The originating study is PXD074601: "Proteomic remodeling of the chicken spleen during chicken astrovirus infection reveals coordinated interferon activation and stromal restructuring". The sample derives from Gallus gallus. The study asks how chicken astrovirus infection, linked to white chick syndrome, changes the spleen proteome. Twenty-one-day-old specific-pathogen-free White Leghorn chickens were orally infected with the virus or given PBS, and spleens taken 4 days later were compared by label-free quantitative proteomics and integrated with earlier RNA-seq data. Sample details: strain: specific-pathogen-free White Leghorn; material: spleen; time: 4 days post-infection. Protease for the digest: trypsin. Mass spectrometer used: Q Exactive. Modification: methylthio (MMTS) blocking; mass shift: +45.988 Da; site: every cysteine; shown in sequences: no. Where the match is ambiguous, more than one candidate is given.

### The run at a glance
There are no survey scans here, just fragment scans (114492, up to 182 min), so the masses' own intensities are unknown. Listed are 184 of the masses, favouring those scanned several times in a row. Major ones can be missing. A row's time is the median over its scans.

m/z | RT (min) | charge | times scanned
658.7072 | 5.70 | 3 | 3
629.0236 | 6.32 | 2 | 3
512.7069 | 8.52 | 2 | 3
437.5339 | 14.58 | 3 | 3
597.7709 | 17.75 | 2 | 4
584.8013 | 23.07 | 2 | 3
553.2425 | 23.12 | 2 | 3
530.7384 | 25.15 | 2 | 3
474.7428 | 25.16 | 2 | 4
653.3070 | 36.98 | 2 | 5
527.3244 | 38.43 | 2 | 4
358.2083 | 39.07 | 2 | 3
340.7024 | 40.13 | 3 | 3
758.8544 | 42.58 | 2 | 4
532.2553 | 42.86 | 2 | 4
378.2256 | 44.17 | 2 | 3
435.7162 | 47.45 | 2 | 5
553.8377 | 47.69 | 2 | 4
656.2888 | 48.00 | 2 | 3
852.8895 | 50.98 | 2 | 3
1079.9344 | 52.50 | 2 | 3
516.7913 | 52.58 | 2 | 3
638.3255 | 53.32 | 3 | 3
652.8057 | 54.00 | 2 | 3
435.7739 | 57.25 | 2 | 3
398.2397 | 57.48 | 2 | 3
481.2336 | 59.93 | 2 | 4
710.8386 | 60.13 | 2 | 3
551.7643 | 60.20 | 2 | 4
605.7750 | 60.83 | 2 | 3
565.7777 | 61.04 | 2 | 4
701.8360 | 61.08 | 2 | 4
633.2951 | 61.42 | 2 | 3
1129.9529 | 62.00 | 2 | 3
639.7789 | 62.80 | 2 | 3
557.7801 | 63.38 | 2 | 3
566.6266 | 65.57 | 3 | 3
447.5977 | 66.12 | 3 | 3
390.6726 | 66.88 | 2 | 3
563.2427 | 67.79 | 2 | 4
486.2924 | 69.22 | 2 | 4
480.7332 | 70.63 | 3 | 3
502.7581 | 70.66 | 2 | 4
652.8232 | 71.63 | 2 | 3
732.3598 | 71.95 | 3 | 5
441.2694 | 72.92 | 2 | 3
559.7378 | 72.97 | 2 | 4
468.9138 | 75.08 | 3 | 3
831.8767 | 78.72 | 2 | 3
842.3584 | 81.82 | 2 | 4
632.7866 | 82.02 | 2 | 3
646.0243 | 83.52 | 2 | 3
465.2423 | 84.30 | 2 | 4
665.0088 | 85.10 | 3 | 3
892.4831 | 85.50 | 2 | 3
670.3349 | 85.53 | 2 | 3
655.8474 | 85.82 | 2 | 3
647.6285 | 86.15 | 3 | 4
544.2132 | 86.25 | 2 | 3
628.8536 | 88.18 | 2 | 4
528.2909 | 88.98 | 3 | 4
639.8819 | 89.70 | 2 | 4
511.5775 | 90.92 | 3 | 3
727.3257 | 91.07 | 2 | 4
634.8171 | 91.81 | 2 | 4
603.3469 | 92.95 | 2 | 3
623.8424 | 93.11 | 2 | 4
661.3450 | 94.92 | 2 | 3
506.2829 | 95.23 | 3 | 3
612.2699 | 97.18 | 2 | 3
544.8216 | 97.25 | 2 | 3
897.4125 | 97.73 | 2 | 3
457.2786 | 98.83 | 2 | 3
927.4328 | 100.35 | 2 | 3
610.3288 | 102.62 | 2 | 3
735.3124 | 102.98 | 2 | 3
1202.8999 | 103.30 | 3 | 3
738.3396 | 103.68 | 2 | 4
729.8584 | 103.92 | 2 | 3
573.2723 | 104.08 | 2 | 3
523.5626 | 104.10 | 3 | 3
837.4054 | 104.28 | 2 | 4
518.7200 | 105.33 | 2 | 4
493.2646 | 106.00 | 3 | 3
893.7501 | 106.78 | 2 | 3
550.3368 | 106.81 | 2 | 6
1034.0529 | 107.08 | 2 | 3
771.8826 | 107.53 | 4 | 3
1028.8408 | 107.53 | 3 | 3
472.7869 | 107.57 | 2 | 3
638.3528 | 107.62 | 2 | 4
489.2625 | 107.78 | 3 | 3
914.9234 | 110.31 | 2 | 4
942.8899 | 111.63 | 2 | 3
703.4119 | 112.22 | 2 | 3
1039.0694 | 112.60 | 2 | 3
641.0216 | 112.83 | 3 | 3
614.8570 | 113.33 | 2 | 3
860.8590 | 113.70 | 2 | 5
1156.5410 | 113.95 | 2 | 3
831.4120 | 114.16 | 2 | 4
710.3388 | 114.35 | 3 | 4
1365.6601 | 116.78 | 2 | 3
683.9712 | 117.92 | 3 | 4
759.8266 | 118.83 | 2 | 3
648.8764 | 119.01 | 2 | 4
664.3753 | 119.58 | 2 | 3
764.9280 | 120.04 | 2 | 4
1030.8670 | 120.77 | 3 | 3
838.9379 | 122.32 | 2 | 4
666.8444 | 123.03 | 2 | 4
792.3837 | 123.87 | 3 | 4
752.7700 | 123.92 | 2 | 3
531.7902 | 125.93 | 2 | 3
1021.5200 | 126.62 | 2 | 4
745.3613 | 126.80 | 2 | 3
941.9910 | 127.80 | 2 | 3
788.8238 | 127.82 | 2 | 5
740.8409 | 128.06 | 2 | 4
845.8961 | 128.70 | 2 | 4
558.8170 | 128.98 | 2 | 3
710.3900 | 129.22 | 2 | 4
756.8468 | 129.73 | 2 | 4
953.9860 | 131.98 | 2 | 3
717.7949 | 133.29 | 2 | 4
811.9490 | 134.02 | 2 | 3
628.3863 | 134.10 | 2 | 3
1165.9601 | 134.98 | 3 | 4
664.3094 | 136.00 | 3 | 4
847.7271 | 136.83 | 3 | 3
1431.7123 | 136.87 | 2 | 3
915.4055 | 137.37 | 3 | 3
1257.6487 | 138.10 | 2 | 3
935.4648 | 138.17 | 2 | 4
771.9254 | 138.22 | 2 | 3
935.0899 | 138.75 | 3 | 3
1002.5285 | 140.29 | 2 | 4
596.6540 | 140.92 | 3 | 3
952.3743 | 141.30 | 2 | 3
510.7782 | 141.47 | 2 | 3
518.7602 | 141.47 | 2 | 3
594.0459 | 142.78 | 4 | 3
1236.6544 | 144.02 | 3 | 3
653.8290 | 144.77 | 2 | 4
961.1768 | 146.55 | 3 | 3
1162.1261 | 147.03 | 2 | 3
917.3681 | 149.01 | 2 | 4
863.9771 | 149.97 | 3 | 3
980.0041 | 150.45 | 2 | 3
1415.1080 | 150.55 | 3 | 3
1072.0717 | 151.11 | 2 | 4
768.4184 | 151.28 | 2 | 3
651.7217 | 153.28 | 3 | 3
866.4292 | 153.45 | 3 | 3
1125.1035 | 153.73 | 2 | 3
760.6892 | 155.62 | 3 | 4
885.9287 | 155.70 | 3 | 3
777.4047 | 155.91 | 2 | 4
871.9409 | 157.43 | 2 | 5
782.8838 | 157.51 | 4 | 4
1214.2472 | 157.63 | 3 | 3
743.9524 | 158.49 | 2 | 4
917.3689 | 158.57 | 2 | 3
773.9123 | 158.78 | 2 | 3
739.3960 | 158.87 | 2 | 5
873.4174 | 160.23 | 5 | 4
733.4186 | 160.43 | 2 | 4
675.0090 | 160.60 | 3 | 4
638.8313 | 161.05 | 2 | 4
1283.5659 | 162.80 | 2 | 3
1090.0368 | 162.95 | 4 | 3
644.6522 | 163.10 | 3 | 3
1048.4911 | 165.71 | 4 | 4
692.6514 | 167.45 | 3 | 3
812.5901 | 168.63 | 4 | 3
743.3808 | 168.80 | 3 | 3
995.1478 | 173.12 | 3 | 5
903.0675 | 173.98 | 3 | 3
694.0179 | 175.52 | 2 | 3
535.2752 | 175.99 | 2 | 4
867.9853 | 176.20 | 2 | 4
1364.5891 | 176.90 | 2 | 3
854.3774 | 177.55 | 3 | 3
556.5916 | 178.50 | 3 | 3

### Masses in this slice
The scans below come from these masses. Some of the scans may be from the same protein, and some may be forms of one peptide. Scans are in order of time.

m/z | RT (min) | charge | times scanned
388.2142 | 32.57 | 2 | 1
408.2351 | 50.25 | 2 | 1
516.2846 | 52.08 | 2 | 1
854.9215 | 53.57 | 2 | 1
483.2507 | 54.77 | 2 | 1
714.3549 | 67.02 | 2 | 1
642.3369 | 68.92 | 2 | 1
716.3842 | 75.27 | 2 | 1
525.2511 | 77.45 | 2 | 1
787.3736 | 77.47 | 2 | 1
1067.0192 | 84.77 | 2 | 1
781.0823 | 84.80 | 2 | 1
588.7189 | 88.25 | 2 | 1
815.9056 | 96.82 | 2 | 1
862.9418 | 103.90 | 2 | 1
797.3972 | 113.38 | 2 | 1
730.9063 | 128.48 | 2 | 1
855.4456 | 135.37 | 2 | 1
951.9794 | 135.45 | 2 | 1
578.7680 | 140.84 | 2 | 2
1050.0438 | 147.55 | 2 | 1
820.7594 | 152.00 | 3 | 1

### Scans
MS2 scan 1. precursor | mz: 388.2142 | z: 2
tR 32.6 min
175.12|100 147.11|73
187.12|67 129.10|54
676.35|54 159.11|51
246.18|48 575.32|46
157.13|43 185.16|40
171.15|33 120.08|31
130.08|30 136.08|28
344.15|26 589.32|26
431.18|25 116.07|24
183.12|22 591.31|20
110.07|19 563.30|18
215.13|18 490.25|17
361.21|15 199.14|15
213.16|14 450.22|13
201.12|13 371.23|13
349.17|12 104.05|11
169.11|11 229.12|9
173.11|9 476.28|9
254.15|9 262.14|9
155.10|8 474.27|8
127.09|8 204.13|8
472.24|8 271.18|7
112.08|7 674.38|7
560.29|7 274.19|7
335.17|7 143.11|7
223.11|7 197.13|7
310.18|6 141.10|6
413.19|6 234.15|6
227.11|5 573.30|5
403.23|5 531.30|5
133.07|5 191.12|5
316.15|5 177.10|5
Assigned peaks:
147.11 → y(1)
246.18 → y(2)
361.21 → y(3)
490.25 → y(4)
589.32 → y(5)
676.35 → y(6)
472.24 → y(4)-H2O
First choice: VSVEDVK, probability 99%

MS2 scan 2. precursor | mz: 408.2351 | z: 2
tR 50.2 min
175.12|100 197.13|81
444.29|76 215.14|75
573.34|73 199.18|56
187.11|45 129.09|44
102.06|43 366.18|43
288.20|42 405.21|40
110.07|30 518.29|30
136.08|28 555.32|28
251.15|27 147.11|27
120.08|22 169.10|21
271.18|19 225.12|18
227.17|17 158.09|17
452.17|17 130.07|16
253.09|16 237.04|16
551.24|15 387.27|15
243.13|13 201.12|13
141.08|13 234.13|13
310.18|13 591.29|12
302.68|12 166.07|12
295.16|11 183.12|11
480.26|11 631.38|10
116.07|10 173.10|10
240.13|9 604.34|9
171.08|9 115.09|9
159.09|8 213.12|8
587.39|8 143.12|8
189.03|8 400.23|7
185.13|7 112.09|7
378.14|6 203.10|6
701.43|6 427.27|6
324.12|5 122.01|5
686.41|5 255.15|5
Assigned peaks:
175.12 → y(1)
288.20 → y(2)
387.27 → y(3)
444.29 → y(4)
573.34 → y(5)
243.13 → b(2)
158.09 → y(1)-NH3
271.18 → y(2)-NH3
427.27 → y(4)-NH3
555.32 → y(5)-H2O
225.12 → b(2)-H2O
102.06 → a(1)
215.14 → a(2)
112.09 → imm R-NH3
First choice: ELEGVIR, probability 99%
Probable second peptide in the scan: IHDPQLLTER/3 at m/z 407.89, with b(3) 366.18, y(3) 405.21, b(5) 591.29, y(5) 631.38

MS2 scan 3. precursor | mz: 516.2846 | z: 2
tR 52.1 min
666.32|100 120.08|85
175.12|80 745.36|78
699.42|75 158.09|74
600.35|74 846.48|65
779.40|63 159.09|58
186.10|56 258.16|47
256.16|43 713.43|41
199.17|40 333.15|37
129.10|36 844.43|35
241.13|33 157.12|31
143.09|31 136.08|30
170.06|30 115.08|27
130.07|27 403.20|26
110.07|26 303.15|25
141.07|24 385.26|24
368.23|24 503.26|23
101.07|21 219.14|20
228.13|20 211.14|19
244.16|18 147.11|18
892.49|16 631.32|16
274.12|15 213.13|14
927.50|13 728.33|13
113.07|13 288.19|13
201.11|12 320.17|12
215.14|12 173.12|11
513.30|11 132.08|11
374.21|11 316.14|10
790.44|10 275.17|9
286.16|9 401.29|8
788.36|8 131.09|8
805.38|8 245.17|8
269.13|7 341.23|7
Assigned peaks:
175.12 → y(1)
385.26 → y(3)
600.35 → y(5)
699.42 → y(6)
846.48 → y(7)
333.15 → b(3)
368.23 → y(3)-NH3
158.09 → a(2)
120.08 → imm F
First choice: NAFVSQPIR, probability 99%

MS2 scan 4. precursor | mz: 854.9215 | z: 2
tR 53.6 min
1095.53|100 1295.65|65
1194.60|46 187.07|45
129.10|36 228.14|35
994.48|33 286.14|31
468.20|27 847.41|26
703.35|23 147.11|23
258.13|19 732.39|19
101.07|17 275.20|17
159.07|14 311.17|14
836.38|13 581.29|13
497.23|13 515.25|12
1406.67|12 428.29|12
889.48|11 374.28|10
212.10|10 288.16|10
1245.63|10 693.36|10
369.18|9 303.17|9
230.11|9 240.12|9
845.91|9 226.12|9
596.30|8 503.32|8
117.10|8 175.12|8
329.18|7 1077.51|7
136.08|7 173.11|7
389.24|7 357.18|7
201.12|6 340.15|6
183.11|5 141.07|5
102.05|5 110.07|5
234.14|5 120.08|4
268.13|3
Assigned peaks:
374.28 → y(3)
503.32 → y(4)
732.39 → y(6)
847.41 → y(7)
994.48 → y(8)
1095.53 → y(9)
1194.60 → y(10)
1295.65 → y(11)
187.07 → b(2)
286.14 → b(3)
515.25 → b(5)
1077.51 → y(9)-H2O
1406.67 → y(12)-NH3
703.35 → y(12)-H2O++
268.13 → b(3)-H2O
497.23 → b(5)-H2O
596.30 → b(6)-H2O
845.91 → parent-H2O++
183.11 → int. TV-H2O
201.12 → int. TV
212.10 → int. QT-H2O
230.11 → int. QT
311.17 → int. VQT-H2O
329.18 → int. VQT
357.18 → int. EVQ
101.07 → imm Q
120.08 → imm F
First choice: GEVQTVTFDNDEVKK, probability 99%

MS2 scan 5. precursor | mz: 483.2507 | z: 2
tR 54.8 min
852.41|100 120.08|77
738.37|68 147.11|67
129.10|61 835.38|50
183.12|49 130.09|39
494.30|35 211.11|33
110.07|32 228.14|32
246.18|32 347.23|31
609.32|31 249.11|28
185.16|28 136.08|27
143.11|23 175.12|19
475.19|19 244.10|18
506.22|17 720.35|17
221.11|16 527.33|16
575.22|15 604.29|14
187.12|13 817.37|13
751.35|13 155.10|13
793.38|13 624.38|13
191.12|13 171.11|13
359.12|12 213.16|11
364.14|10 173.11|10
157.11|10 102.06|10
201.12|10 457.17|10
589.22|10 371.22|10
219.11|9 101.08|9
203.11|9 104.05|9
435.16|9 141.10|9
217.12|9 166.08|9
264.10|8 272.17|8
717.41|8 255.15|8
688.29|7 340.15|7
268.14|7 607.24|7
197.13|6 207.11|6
Assigned peaks:
147.11 → y(1)
246.18 → y(2)
347.23 → y(3)
494.30 → y(4)
609.32 → y(5)
738.37 → y(6)
852.41 → y(7)
130.09 → y(1)-NH3
720.35 → y(6)-H2O
835.38 → y(7)-NH3
340.15 → b(3)-NH3
359.12 → int. NED
102.06 → imm E
120.08 → imm F
First choice: LNEDFTVK, probability 99%

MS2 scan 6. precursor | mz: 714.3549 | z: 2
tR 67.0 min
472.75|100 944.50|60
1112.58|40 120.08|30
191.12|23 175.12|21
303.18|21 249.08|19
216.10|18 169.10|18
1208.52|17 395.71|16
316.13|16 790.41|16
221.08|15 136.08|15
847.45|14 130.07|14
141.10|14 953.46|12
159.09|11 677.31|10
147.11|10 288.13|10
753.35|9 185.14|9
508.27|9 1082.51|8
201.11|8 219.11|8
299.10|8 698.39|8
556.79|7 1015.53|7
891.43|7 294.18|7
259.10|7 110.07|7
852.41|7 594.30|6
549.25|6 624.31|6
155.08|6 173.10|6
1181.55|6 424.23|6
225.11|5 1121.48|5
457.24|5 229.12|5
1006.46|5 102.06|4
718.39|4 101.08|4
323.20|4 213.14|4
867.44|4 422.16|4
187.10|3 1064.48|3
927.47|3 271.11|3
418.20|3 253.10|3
Assigned peaks:
594.30 → y(4)
395.71 → y(6)++
847.45 → y(7)
424.23 → y(7)++
944.50 → y(8)
472.75 → y(8)++
1015.53 → y(9)
508.27 → y(9)++
1112.58 → y(10)
556.79 → y(10)++
316.13 → b(2)
927.47 → y(8)-NH3
288.13 → a(2)
155.08 → int. PG
102.06 → imm E
136.08 → imm Y
159.09 → imm W
First choice: WEPAPGPVQQYR, probability 99%
Probable second peptide in the scan: AFSDDTLQMDQR/2 at m/z 713.82, with b(2) 219.11, y(2) 303.18, y(3) 418.20, y(4) 549.25, y(5) 677.31, y(7) 891.43, y(8) 1006.46, y(10) 1208.52

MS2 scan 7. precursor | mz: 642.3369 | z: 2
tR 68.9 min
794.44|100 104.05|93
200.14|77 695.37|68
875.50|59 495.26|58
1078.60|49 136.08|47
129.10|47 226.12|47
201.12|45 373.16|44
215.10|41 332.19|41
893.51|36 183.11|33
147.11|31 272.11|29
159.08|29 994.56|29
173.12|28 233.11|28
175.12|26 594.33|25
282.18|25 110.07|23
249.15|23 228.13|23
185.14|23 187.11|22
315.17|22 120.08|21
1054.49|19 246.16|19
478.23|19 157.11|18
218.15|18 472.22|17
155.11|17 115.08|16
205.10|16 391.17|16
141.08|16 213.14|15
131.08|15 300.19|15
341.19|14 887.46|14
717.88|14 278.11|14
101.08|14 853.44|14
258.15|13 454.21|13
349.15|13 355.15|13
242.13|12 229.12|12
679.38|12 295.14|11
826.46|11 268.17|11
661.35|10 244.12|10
Assigned peaks:
147.11 → y(1)
218.15 → y(2)
332.19 → y(3)
495.26 → y(4)
594.33 → y(5)
695.37 → y(6)
794.44 → y(7)
893.51 → y(8)
994.56 → y(9)
391.17 → b(4)
201.12 → y(2)-NH3
315.17 → y(3)-NH3
478.23 → y(4)-NH3
875.50 → y(8)-H2O
272.11 → b(3)-H2O
373.16 → b(4)-H2O
472.22 → b(5)-H2O
131.08 → a(2)
278.11 → int. YN
282.18 → int. TVV-H2O
300.19 → int. TVV
349.15 → int. YNA
104.05 → imm M
136.08 → imm Y
First choice: GTMTVVTVYNAK, probability 99%

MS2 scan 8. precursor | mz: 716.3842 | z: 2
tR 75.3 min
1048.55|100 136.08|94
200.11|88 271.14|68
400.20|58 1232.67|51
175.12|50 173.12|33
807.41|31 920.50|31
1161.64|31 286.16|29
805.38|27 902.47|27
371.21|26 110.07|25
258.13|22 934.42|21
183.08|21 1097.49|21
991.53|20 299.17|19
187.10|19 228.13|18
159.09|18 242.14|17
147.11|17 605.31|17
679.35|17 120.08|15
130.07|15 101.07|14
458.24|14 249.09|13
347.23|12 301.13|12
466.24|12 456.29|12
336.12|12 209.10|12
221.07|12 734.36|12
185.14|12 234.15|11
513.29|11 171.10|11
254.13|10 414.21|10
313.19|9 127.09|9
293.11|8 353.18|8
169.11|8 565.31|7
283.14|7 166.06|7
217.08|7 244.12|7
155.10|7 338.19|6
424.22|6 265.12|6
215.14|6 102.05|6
Assigned peaks:
175.12 → y(1)
338.19 → y(2)
466.24 → y(3)
565.31 → y(4)
679.35 → y(5)
807.41 → y(6)
920.50 → y(7)
991.53 → y(8)
1048.55 → y(9)
1161.64 → y(10)
1232.67 → y(11)
271.14 → b(3)
424.22 → b(5)-NH3
313.19 → int. QAL
101.07 → imm Q
136.08 → imm Y
First choice: AQALGALQNVQYR, probability 90%

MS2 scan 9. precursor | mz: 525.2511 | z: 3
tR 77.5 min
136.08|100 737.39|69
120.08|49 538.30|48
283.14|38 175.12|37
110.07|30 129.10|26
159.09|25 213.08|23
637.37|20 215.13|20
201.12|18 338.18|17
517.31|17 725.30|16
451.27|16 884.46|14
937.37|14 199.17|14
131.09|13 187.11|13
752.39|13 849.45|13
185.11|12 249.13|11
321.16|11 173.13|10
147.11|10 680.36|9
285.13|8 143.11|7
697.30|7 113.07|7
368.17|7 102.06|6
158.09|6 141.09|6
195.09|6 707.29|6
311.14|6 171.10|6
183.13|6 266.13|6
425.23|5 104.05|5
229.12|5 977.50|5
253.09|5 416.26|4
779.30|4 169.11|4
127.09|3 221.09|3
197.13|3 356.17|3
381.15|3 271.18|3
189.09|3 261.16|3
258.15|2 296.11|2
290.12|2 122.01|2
Assigned peaks:
175.12 → y(1)
338.18 → y(2)
451.27 → y(3)
538.30 → y(4)
637.37 → y(5)
752.39 → y(6)
849.45 → y(7)
425.23 → y(7)++
977.50 → y(9)
725.30 → b(7)
937.37 → b(9)
321.16 → y(2)-NH3
290.12 → b(5)-H2O++
707.29 → b(7)-H2O
697.30 → a(7)
110.07 → imm H
136.08 → imm Y
First choice: GTWDHGAPDVSLYR, probability 99%
Probable second peptide in the scan: YFGYTGALR/2 at m/z 524.27, with b(2) 311.14, y(4) 416.26, y(5) 517.31, y(7) 737.39, y(8) 884.46

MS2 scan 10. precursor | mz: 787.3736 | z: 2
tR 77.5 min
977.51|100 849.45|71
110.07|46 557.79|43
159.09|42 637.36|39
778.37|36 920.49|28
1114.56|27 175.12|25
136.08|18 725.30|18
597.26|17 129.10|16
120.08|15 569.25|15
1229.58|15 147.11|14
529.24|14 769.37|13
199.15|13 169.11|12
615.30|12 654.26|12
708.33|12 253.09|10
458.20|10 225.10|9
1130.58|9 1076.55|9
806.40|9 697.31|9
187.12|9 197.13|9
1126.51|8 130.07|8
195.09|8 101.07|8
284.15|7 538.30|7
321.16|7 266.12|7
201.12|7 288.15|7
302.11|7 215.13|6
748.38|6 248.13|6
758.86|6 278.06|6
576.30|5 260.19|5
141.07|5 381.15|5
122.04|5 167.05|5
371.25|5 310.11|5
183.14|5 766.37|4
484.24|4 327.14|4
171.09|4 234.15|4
Same neutral mass as scan 9, at another charge and at about the same time. Recurring here: that scan's b(7), y(1), y(4), y(5), y(7) and y(9).
Assigned peaks:
175.12 → y(1)
538.30 → y(4)
637.36 → y(5)
849.45 → y(7)
920.49 → y(8)
977.51 → y(9)
1114.56 → y(10)
557.79 → y(10)++
1229.58 → y(11)
615.30 → y(11)++
708.33 → y(12)++
758.86 → y(13)++
654.26 → b(6)
725.30 → b(7)
321.16 → y(2)-NH3
141.07 → b(2)-H2O
327.14 → b(3)-H2O
697.31 → a(7)
778.37 → parent-H2O++
201.12 → int. SL
253.09 → int. DH
266.12 → int. HGA
302.11 → int. WD
310.11 → int. DHG
381.15 → int. DHGA
110.07 → imm H
136.08 → imm Y
159.09 → imm W
First choice: GTWDHGAPDVSLYR, probability 99%

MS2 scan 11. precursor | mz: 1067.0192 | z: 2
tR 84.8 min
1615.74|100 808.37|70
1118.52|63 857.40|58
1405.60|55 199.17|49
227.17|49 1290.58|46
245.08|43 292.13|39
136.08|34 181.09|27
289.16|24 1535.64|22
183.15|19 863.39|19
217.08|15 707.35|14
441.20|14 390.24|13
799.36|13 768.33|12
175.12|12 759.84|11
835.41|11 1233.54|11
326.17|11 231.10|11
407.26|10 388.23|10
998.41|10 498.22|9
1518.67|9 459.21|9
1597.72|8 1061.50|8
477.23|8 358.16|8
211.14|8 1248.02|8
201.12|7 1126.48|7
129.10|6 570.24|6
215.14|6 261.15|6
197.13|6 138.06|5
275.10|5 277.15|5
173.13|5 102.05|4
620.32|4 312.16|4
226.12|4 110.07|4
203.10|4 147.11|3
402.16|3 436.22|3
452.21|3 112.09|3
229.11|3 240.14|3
Assigned peaks:
175.12 → y(1)
289.16 → y(3)
388.23 → y(4)
620.32 → y(6)
707.35 → y(7)
835.41 → y(8)
1061.50 → y(10)
1118.52 → y(11)
1233.54 → y(12)
1290.58 → y(13)
1405.60 → y(14)
1518.67 → y(15)
759.84 → y(15)++
1615.74 → y(16)
808.37 → y(16)++
227.17 → b(2)
390.24 → b(3)
799.36 → y(16)-H2O++
863.39 → y(17)-H2O++
1597.72 → b(15)-NH3
211.14 → int. PI
226.12 → int. QP
277.15 → int. IY
292.13 → int. YQ
326.17 → int. PIN(deam)
498.22 → int. PIN(deam)GD
112.09 → imm R-NH3
136.08 → imm Y
First choice: IIYQPIN(deam)GDGPEQSTMVGGR, probability 99%

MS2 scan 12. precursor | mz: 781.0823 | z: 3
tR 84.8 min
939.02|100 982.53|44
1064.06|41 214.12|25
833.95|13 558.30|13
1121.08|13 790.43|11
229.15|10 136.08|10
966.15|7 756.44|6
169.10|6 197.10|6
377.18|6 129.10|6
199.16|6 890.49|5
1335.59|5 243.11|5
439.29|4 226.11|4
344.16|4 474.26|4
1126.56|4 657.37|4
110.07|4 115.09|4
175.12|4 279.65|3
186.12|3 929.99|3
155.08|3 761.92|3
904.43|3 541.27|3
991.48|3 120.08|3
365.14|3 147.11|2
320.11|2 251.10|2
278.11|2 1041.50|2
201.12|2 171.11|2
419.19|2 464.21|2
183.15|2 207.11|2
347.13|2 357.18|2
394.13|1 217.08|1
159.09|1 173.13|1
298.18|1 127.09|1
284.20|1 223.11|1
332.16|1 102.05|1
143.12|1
Assigned peaks:
175.12 → y(1)
558.30 → y(5)
279.65 → y(5)++
657.37 → y(6)
756.44 → y(7)
761.92 → y(14)++
790.43 → y(15)++
833.95 → y(16)++
890.49 → y(17)++
939.02 → y(18)++
982.53 → y(19)++
1064.06 → y(20)++
1121.08 → y(21)++
214.12 → b(2)
377.18 → b(3)
464.21 → b(4)
541.27 → y(5)-NH3
186.12 → a(2)
127.09 → int. GP-CO
155.08 → int. GP
173.13 → int. LS-CO
201.12 → int. LS
217.08 → int. SE
223.11 → int. YS-CO
251.10 → int. YS
278.11 → int. NY
298.18 → int. SPL
347.13 → int. NYS-H2O
365.14 → int. NYS
136.08 → imm Y
First choice: VNYSPLSGPRPSESIVVPANTR picked at isotope +1, probability 99%

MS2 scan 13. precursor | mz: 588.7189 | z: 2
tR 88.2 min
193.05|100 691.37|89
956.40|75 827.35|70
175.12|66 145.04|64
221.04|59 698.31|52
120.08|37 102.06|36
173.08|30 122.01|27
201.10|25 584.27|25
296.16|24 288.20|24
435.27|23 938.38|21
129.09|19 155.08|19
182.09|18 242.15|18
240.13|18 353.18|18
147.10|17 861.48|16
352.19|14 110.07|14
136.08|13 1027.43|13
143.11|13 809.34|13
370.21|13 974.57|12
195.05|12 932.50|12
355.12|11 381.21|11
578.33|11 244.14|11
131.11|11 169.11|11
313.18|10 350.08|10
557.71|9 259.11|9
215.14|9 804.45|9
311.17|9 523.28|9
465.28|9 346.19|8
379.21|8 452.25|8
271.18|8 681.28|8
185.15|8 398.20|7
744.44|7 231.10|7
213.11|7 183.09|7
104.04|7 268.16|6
Assigned peaks:
175.12 → y(1)
288.20 → y(2)
435.27 → y(3)
584.27 → y(4)
698.31 → y(5)
827.35 → y(6)
956.40 → y(7)
1027.43 → y(8)
221.04 → b(2)
350.08 → b(3)
271.18 → y(2)-NH3
681.28 → y(5)-NH3
809.34 → y(6)-H2O
938.38 → y(7)-H2O
122.01 → a(1)
193.05 → a(2)
102.06 → imm E
120.08 → imm F
First choice: CAEENCFIR, probability 99%
Probable second peptide in the scan: QALGIPAAASFK/2 at m/z 587.33, with b(4) 370.21, y(3) 381.21, y(4) 452.25, y(7) 691.37, y(9) 861.48, y(10) 974.57

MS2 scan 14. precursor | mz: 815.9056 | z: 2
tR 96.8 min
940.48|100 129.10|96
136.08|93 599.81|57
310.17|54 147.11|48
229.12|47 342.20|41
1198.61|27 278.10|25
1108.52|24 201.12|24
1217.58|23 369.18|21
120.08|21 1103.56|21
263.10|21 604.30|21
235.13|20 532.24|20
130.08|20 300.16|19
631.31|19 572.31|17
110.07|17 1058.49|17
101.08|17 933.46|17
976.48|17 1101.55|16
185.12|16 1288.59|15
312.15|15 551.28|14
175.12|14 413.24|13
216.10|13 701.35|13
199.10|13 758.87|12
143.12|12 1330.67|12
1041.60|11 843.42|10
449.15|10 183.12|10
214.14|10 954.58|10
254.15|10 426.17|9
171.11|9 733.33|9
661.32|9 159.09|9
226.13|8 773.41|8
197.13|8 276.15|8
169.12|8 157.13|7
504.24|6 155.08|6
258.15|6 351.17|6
Assigned peaks:
147.11 → y(1)
310.17 → y(2)
572.31 → y(4)
843.42 → y(7)
940.48 → y(8)
1217.58 → y(10)
1288.59 → y(11)
701.35 → y(12)++
758.87 → y(13)++
229.12 → b(2)
342.20 → b(3)
413.24 → b(4)
1058.49 → b(10)
130.08 → y(1)-NH3
733.33 → b(13)-H2O++
201.12 → a(2)
155.08 → int. PG
254.15 → int. PGV
278.10 → int. CK
300.16 → int. DLA
369.18 → int. PGVD
449.15 → int. DLAC
532.24 → int. PGVDY
631.31 → int. PGVDYV
136.08 → imm Y
First choice: IDLACKPGVDYVYK picked at isotope +1, probability 99%

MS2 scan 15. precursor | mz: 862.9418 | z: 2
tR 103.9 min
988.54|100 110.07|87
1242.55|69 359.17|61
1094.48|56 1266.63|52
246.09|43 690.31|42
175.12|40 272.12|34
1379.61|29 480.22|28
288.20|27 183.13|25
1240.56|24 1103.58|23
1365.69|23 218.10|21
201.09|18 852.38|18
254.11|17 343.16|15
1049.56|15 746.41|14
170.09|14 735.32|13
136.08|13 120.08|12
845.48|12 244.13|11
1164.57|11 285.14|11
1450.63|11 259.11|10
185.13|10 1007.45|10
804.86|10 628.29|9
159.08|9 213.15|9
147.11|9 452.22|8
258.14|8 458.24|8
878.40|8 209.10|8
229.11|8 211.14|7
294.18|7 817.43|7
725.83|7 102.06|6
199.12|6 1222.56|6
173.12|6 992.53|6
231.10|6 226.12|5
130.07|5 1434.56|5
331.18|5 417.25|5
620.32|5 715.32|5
Assigned peaks:
175.12 → y(1)
988.54 → y(9)
1266.63 → y(11)
1365.69 → y(12)
246.09 → b(2)
359.17 → b(3)
458.24 → b(4)
218.10 → a(2)
331.18 → a(3)
136.08 → imm Y
First choice: NMLVYDPTTSTLNVR picked at isotope +1, probability 90%

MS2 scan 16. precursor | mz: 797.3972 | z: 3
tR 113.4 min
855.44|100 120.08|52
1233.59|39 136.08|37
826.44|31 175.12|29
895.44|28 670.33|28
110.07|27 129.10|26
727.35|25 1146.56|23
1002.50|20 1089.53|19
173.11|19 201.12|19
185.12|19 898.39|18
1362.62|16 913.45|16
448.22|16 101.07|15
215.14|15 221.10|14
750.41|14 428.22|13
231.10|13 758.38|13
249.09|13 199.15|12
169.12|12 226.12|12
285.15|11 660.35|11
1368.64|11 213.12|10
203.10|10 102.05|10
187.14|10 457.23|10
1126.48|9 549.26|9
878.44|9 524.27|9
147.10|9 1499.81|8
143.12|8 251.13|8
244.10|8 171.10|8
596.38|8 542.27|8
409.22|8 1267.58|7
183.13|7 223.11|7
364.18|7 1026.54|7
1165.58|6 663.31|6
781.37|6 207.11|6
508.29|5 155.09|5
Assigned peaks:
175.12 → y(1)
409.22 → y(3)
508.29 → y(4)
758.38 → y(6)
855.44 → y(7)
428.22 → y(7)++
1002.50 → y(8)
1089.53 → y(9)
1146.56 → y(10)
1233.59 → y(11)
1362.62 → y(12)
542.27 → b(5)
670.33 → b(6)
727.35 → b(7)
364.18 → b(7)++
913.45 → b(9)
457.23 → b(9)++
1026.54 → b(10)
524.27 → b(5)-H2O
895.44 → b(9)-H2O
448.22 → b(9)-H2O++
1368.64 → b(14)-H2O
101.07 → imm Q
102.05 → imm E
110.07 → imm H
120.08 → imm F
136.08 → imm Y
First choice: HFASVQGVSLESGSFPSYVAYR picked at isotope +2, probability 99%

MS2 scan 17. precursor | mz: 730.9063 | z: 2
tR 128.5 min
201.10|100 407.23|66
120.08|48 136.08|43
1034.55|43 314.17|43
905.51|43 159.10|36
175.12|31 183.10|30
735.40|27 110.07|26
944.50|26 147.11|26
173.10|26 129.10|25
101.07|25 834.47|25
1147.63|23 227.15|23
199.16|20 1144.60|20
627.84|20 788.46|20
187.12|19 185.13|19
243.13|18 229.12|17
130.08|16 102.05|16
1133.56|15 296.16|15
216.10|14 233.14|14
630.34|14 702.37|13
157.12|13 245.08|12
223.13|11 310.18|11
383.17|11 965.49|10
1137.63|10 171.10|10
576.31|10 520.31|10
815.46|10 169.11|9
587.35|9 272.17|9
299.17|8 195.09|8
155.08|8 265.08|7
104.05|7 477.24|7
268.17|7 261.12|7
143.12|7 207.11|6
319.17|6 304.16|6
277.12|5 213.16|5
Assigned peaks:
147.11 → y(1)
310.18 → y(2)
407.23 → y(3)
520.31 → y(4)
735.40 → y(6)
834.47 → y(7)
905.51 → y(8)
1034.55 → y(9)
1147.63 → y(10)
314.17 → b(3)
129.10 → y(1)-H2O
296.16 → b(3)-H2O
102.05 → a(1)
136.08 → imm Y
First choice: EALLEAVTNLPYK, probability 99%
Probable second peptide in the scan: SVQSLEIDLDALR/2 at m/z 729.89, with y(1) 175.12, y(5) 587.35, y(6) 702.37, y(7) 815.46, y(8) 944.50

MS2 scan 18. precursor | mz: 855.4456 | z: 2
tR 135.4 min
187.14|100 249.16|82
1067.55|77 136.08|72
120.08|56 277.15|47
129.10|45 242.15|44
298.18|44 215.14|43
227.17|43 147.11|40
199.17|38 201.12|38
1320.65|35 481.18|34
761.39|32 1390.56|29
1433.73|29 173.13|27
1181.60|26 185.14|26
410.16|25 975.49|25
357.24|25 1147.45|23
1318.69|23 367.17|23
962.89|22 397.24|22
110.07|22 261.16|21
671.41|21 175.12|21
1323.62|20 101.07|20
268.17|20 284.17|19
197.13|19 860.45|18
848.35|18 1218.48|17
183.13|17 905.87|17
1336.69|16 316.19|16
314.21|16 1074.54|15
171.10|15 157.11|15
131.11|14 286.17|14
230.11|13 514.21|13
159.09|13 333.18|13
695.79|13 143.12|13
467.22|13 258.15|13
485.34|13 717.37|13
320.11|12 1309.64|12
Assigned peaks:
485.34 → y(4)
1320.65 → y(11)
1433.73 → y(12)
717.37 → y(12)++
277.15 → b(2)
249.16 → a(2)
136.08 → imm Y
First choice: IYIDCSEILEKPIK, probability 60%

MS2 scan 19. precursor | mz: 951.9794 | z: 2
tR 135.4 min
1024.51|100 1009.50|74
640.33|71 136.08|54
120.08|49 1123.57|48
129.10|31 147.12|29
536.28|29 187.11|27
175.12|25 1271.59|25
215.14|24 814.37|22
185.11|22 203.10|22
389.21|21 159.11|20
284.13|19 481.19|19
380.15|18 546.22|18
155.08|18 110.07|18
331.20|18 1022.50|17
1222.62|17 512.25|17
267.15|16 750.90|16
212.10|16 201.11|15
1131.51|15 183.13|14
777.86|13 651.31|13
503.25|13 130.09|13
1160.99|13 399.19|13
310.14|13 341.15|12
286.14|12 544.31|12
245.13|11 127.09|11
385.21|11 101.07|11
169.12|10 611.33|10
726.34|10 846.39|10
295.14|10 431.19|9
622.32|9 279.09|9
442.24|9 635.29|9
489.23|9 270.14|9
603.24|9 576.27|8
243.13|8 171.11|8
Assigned peaks:
389.21 → y(4)
536.28 → y(5)
651.31 → y(6)
814.37 → y(7)
1024.51 → y(9)
1123.57 → y(10)
203.10 → b(2)
481.19 → b(4)
576.27 → b(5)-H2O
380.15 → int. TYD
101.07 → imm Q
120.08 → imm F
136.08 → imm Y
First choice: TTYDLSVVPIYDFGQGK, probability 99%

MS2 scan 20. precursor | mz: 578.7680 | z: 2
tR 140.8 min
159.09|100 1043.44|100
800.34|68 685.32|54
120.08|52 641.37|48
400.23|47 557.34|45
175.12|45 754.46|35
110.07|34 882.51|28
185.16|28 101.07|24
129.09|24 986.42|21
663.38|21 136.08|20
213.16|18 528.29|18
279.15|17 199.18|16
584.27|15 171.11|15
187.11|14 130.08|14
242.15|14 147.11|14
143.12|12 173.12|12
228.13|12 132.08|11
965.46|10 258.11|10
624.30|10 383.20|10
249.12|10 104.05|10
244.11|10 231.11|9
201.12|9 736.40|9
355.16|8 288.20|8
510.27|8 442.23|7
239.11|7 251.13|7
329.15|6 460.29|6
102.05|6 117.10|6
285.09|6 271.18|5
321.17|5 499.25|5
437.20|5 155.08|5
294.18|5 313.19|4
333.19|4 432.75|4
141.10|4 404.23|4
Assigned peaks:
175.12 → y(1)
288.20 → y(2)
437.20 → y(3)
584.27 → y(4)
685.32 → y(5)
800.34 → y(6)
986.42 → y(7)
1043.44 → y(8)
171.11 → b(2)
271.18 → y(2)-NH3
143.12 → a(2)
231.11 → int. TF-H2O
244.11 → int. GW
249.12 → int. TF
120.08 → imm F
159.09 → imm W
First choice: IGWDTFCIR, probability 99%

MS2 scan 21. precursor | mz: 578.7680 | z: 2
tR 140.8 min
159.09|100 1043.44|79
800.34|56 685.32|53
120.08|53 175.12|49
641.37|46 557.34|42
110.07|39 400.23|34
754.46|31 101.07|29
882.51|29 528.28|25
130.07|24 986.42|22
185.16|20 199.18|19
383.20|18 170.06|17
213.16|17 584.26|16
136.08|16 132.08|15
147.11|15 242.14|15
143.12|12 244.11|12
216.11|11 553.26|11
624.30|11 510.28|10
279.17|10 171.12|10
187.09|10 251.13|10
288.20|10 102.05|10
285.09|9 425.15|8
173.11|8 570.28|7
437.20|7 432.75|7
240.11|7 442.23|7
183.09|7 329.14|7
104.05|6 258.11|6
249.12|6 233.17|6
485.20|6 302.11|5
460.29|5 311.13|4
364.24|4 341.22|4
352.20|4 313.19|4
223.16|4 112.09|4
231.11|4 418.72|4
The same precursor as scan 20 and at about the same time. Shared peaks include that scan's y(1), y(2), y(3), y(4), y(5), y(6), y(7) and y(8).
Assigned peaks:
175.12 → y(1)
288.20 → y(2)
437.20 → y(3)
584.26 → y(4)
685.32 → y(5)
800.34 → y(6)
986.42 → y(7)
1043.44 → y(8)
485.20 → y(7)-NH3++
143.12 → a(2)
216.11 → int. GW-CO
231.11 → int. TF-H2O
244.11 → int. GW
249.12 → int. TF
302.11 → int. WD
112.09 → imm R-NH3
120.08 → imm F
159.09 → imm W
First choice: IGWDTFCIR, probability 99%

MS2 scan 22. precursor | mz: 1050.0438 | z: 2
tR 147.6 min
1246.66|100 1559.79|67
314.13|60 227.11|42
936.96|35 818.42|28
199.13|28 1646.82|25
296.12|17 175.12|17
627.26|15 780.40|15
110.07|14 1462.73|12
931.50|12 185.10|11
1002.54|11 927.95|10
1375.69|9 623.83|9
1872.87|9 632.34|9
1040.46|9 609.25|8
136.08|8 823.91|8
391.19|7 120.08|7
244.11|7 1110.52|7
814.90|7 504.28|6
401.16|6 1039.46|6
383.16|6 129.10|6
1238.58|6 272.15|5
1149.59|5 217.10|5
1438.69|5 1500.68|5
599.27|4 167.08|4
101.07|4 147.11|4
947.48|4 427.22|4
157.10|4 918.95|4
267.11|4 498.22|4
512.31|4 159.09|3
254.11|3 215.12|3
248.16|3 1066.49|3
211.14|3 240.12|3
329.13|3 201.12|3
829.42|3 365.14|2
Assigned peaks:
175.12 → y(1)
391.19 → y(3)
504.28 → y(4)
632.34 → y(5)
818.42 → y(6)
931.50 → y(7)
1002.54 → y(8)
1246.66 → y(10)
623.83 → y(10)++
1462.73 → y(12)
1559.79 → y(13)
780.40 → y(13)++
1646.82 → y(14)
823.91 → y(14)++
936.96 → y(16)++
814.90 → y(14)-H2O++
927.95 → y(16)-H2O++
211.14 → int. LP
296.12 → int. PES-H2O
314.13 → int. PES
401.16 → int. ESPS
427.22 → int. LPES
498.22 → int. PESPS
627.26 → int. PESPSE
101.07 → imm Q
120.08 → imm F
159.09 → imm W
First choice: LLPESPSEPFAIWQITDR, probability 99%

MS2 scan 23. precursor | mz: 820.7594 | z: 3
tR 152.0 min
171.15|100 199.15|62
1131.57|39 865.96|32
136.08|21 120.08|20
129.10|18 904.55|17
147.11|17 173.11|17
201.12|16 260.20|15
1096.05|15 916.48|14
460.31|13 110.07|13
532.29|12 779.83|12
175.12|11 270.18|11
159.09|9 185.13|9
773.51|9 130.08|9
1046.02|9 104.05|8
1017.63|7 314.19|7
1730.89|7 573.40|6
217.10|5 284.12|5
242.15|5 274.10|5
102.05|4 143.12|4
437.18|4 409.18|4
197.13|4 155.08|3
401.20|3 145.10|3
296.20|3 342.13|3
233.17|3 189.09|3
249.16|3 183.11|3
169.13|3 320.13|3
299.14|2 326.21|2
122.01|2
Assigned peaks:
147.11 → y(1)
260.20 → y(2)
460.31 → y(4)
573.40 → y(5)
773.51 → y(7)
904.55 → y(8)
1017.63 → y(9)
1730.89 → y(15)
865.96 → y(15)++
916.48 → y(16)++
1096.05 → y(19)++
1131.57 → y(20)++
199.15 → b(2)
270.18 → b(3)
171.15 → a(2)
437.18 → int. PSHD
102.05 → imm E
104.05 → imm M
110.07 → imm H
136.08 → imm Y
First choice: VVATEETPSHDNYIMSILTVIK, probability 99%

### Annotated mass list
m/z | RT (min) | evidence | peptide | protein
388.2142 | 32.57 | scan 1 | VSVEDVK | Complement C3 (A0A8V0X8L8)
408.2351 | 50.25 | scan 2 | ELEGVIR | Complement C3 (A0A8V0X8L8)
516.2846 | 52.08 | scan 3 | NAFVSQPIR | COL12A1
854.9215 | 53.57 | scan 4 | GEVQTVTFDNDEVKK | COL12A1
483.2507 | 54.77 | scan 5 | LNEDFTVK | Complement C3 (A0A8V0X8L8)
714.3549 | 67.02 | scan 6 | WEPAPGPVQQYR | COL12A1
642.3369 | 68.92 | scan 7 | GTMTVVTVYNAK | Complement C3 (A0A8V0X8L8)
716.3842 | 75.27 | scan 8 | AQALGALQNVQYR | COL12A1
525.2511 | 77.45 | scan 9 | GTWDHGAPDVSLYR | COL12A1
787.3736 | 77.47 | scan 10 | GTWDHGAPDVSLYR | COL12A1
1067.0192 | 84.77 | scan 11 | IIYQPIN(deam)GDGPEQSTMVGGR | COL12A1
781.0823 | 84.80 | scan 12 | VNYSPLSGPRPSESIVVPANTR picked at isotope +1 | COL12A1
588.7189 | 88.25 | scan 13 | CAEENCFIR | Complement C3 (A0A8V0X8L8)
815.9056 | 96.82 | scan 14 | IDLACKPGVDYVYK picked at isotope +1 | Complement C3 (A0A8V0X8L8)
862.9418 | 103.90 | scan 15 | NMLVYDPTTSTLNVR picked at isotope +1 | COL12A1
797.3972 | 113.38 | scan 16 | HFASVQGVSLESGSFPSYVAYR picked at isotope +2 | COL12A1
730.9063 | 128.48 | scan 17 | EALLEAVTNLPYK | a variant or close relative of COL12A1
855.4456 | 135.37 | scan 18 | IYIDCSEILEKPIK (uncertain) | COL12A1, if the peptide is right
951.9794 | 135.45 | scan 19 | TTYDLSVVPIYDFGQGK | COL12A1
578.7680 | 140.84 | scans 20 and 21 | IGWDTFCIR | COL12A1
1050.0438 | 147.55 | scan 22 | LLPESPSEPFAIWQITDR | COL12A1
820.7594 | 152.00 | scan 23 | VVATEETPSHDNYIMSILTVIK | Complement C3 (A0A8V0X8L8)

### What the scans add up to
- Scans 1, 2, 5, 7, 13, 14 and 23: 7 peptides of Complement C3 (A0A8V0X8L8). These scans cover residues 1512-1519, 1526-1537, 1552-1558, 1562-1568, 1699-1707, 1720-1733 and 1736-1757 of its 1850 residues.
- Scans 3, 4, 6, 8, 9, 10, 11, 12, 15, 16, 17, 19, 20, 21 and 22: 13 peptides of Collagen alpha-1(XII) chain (COL12A1, P13944) or of its close relatives. Scan 18 may belong here too.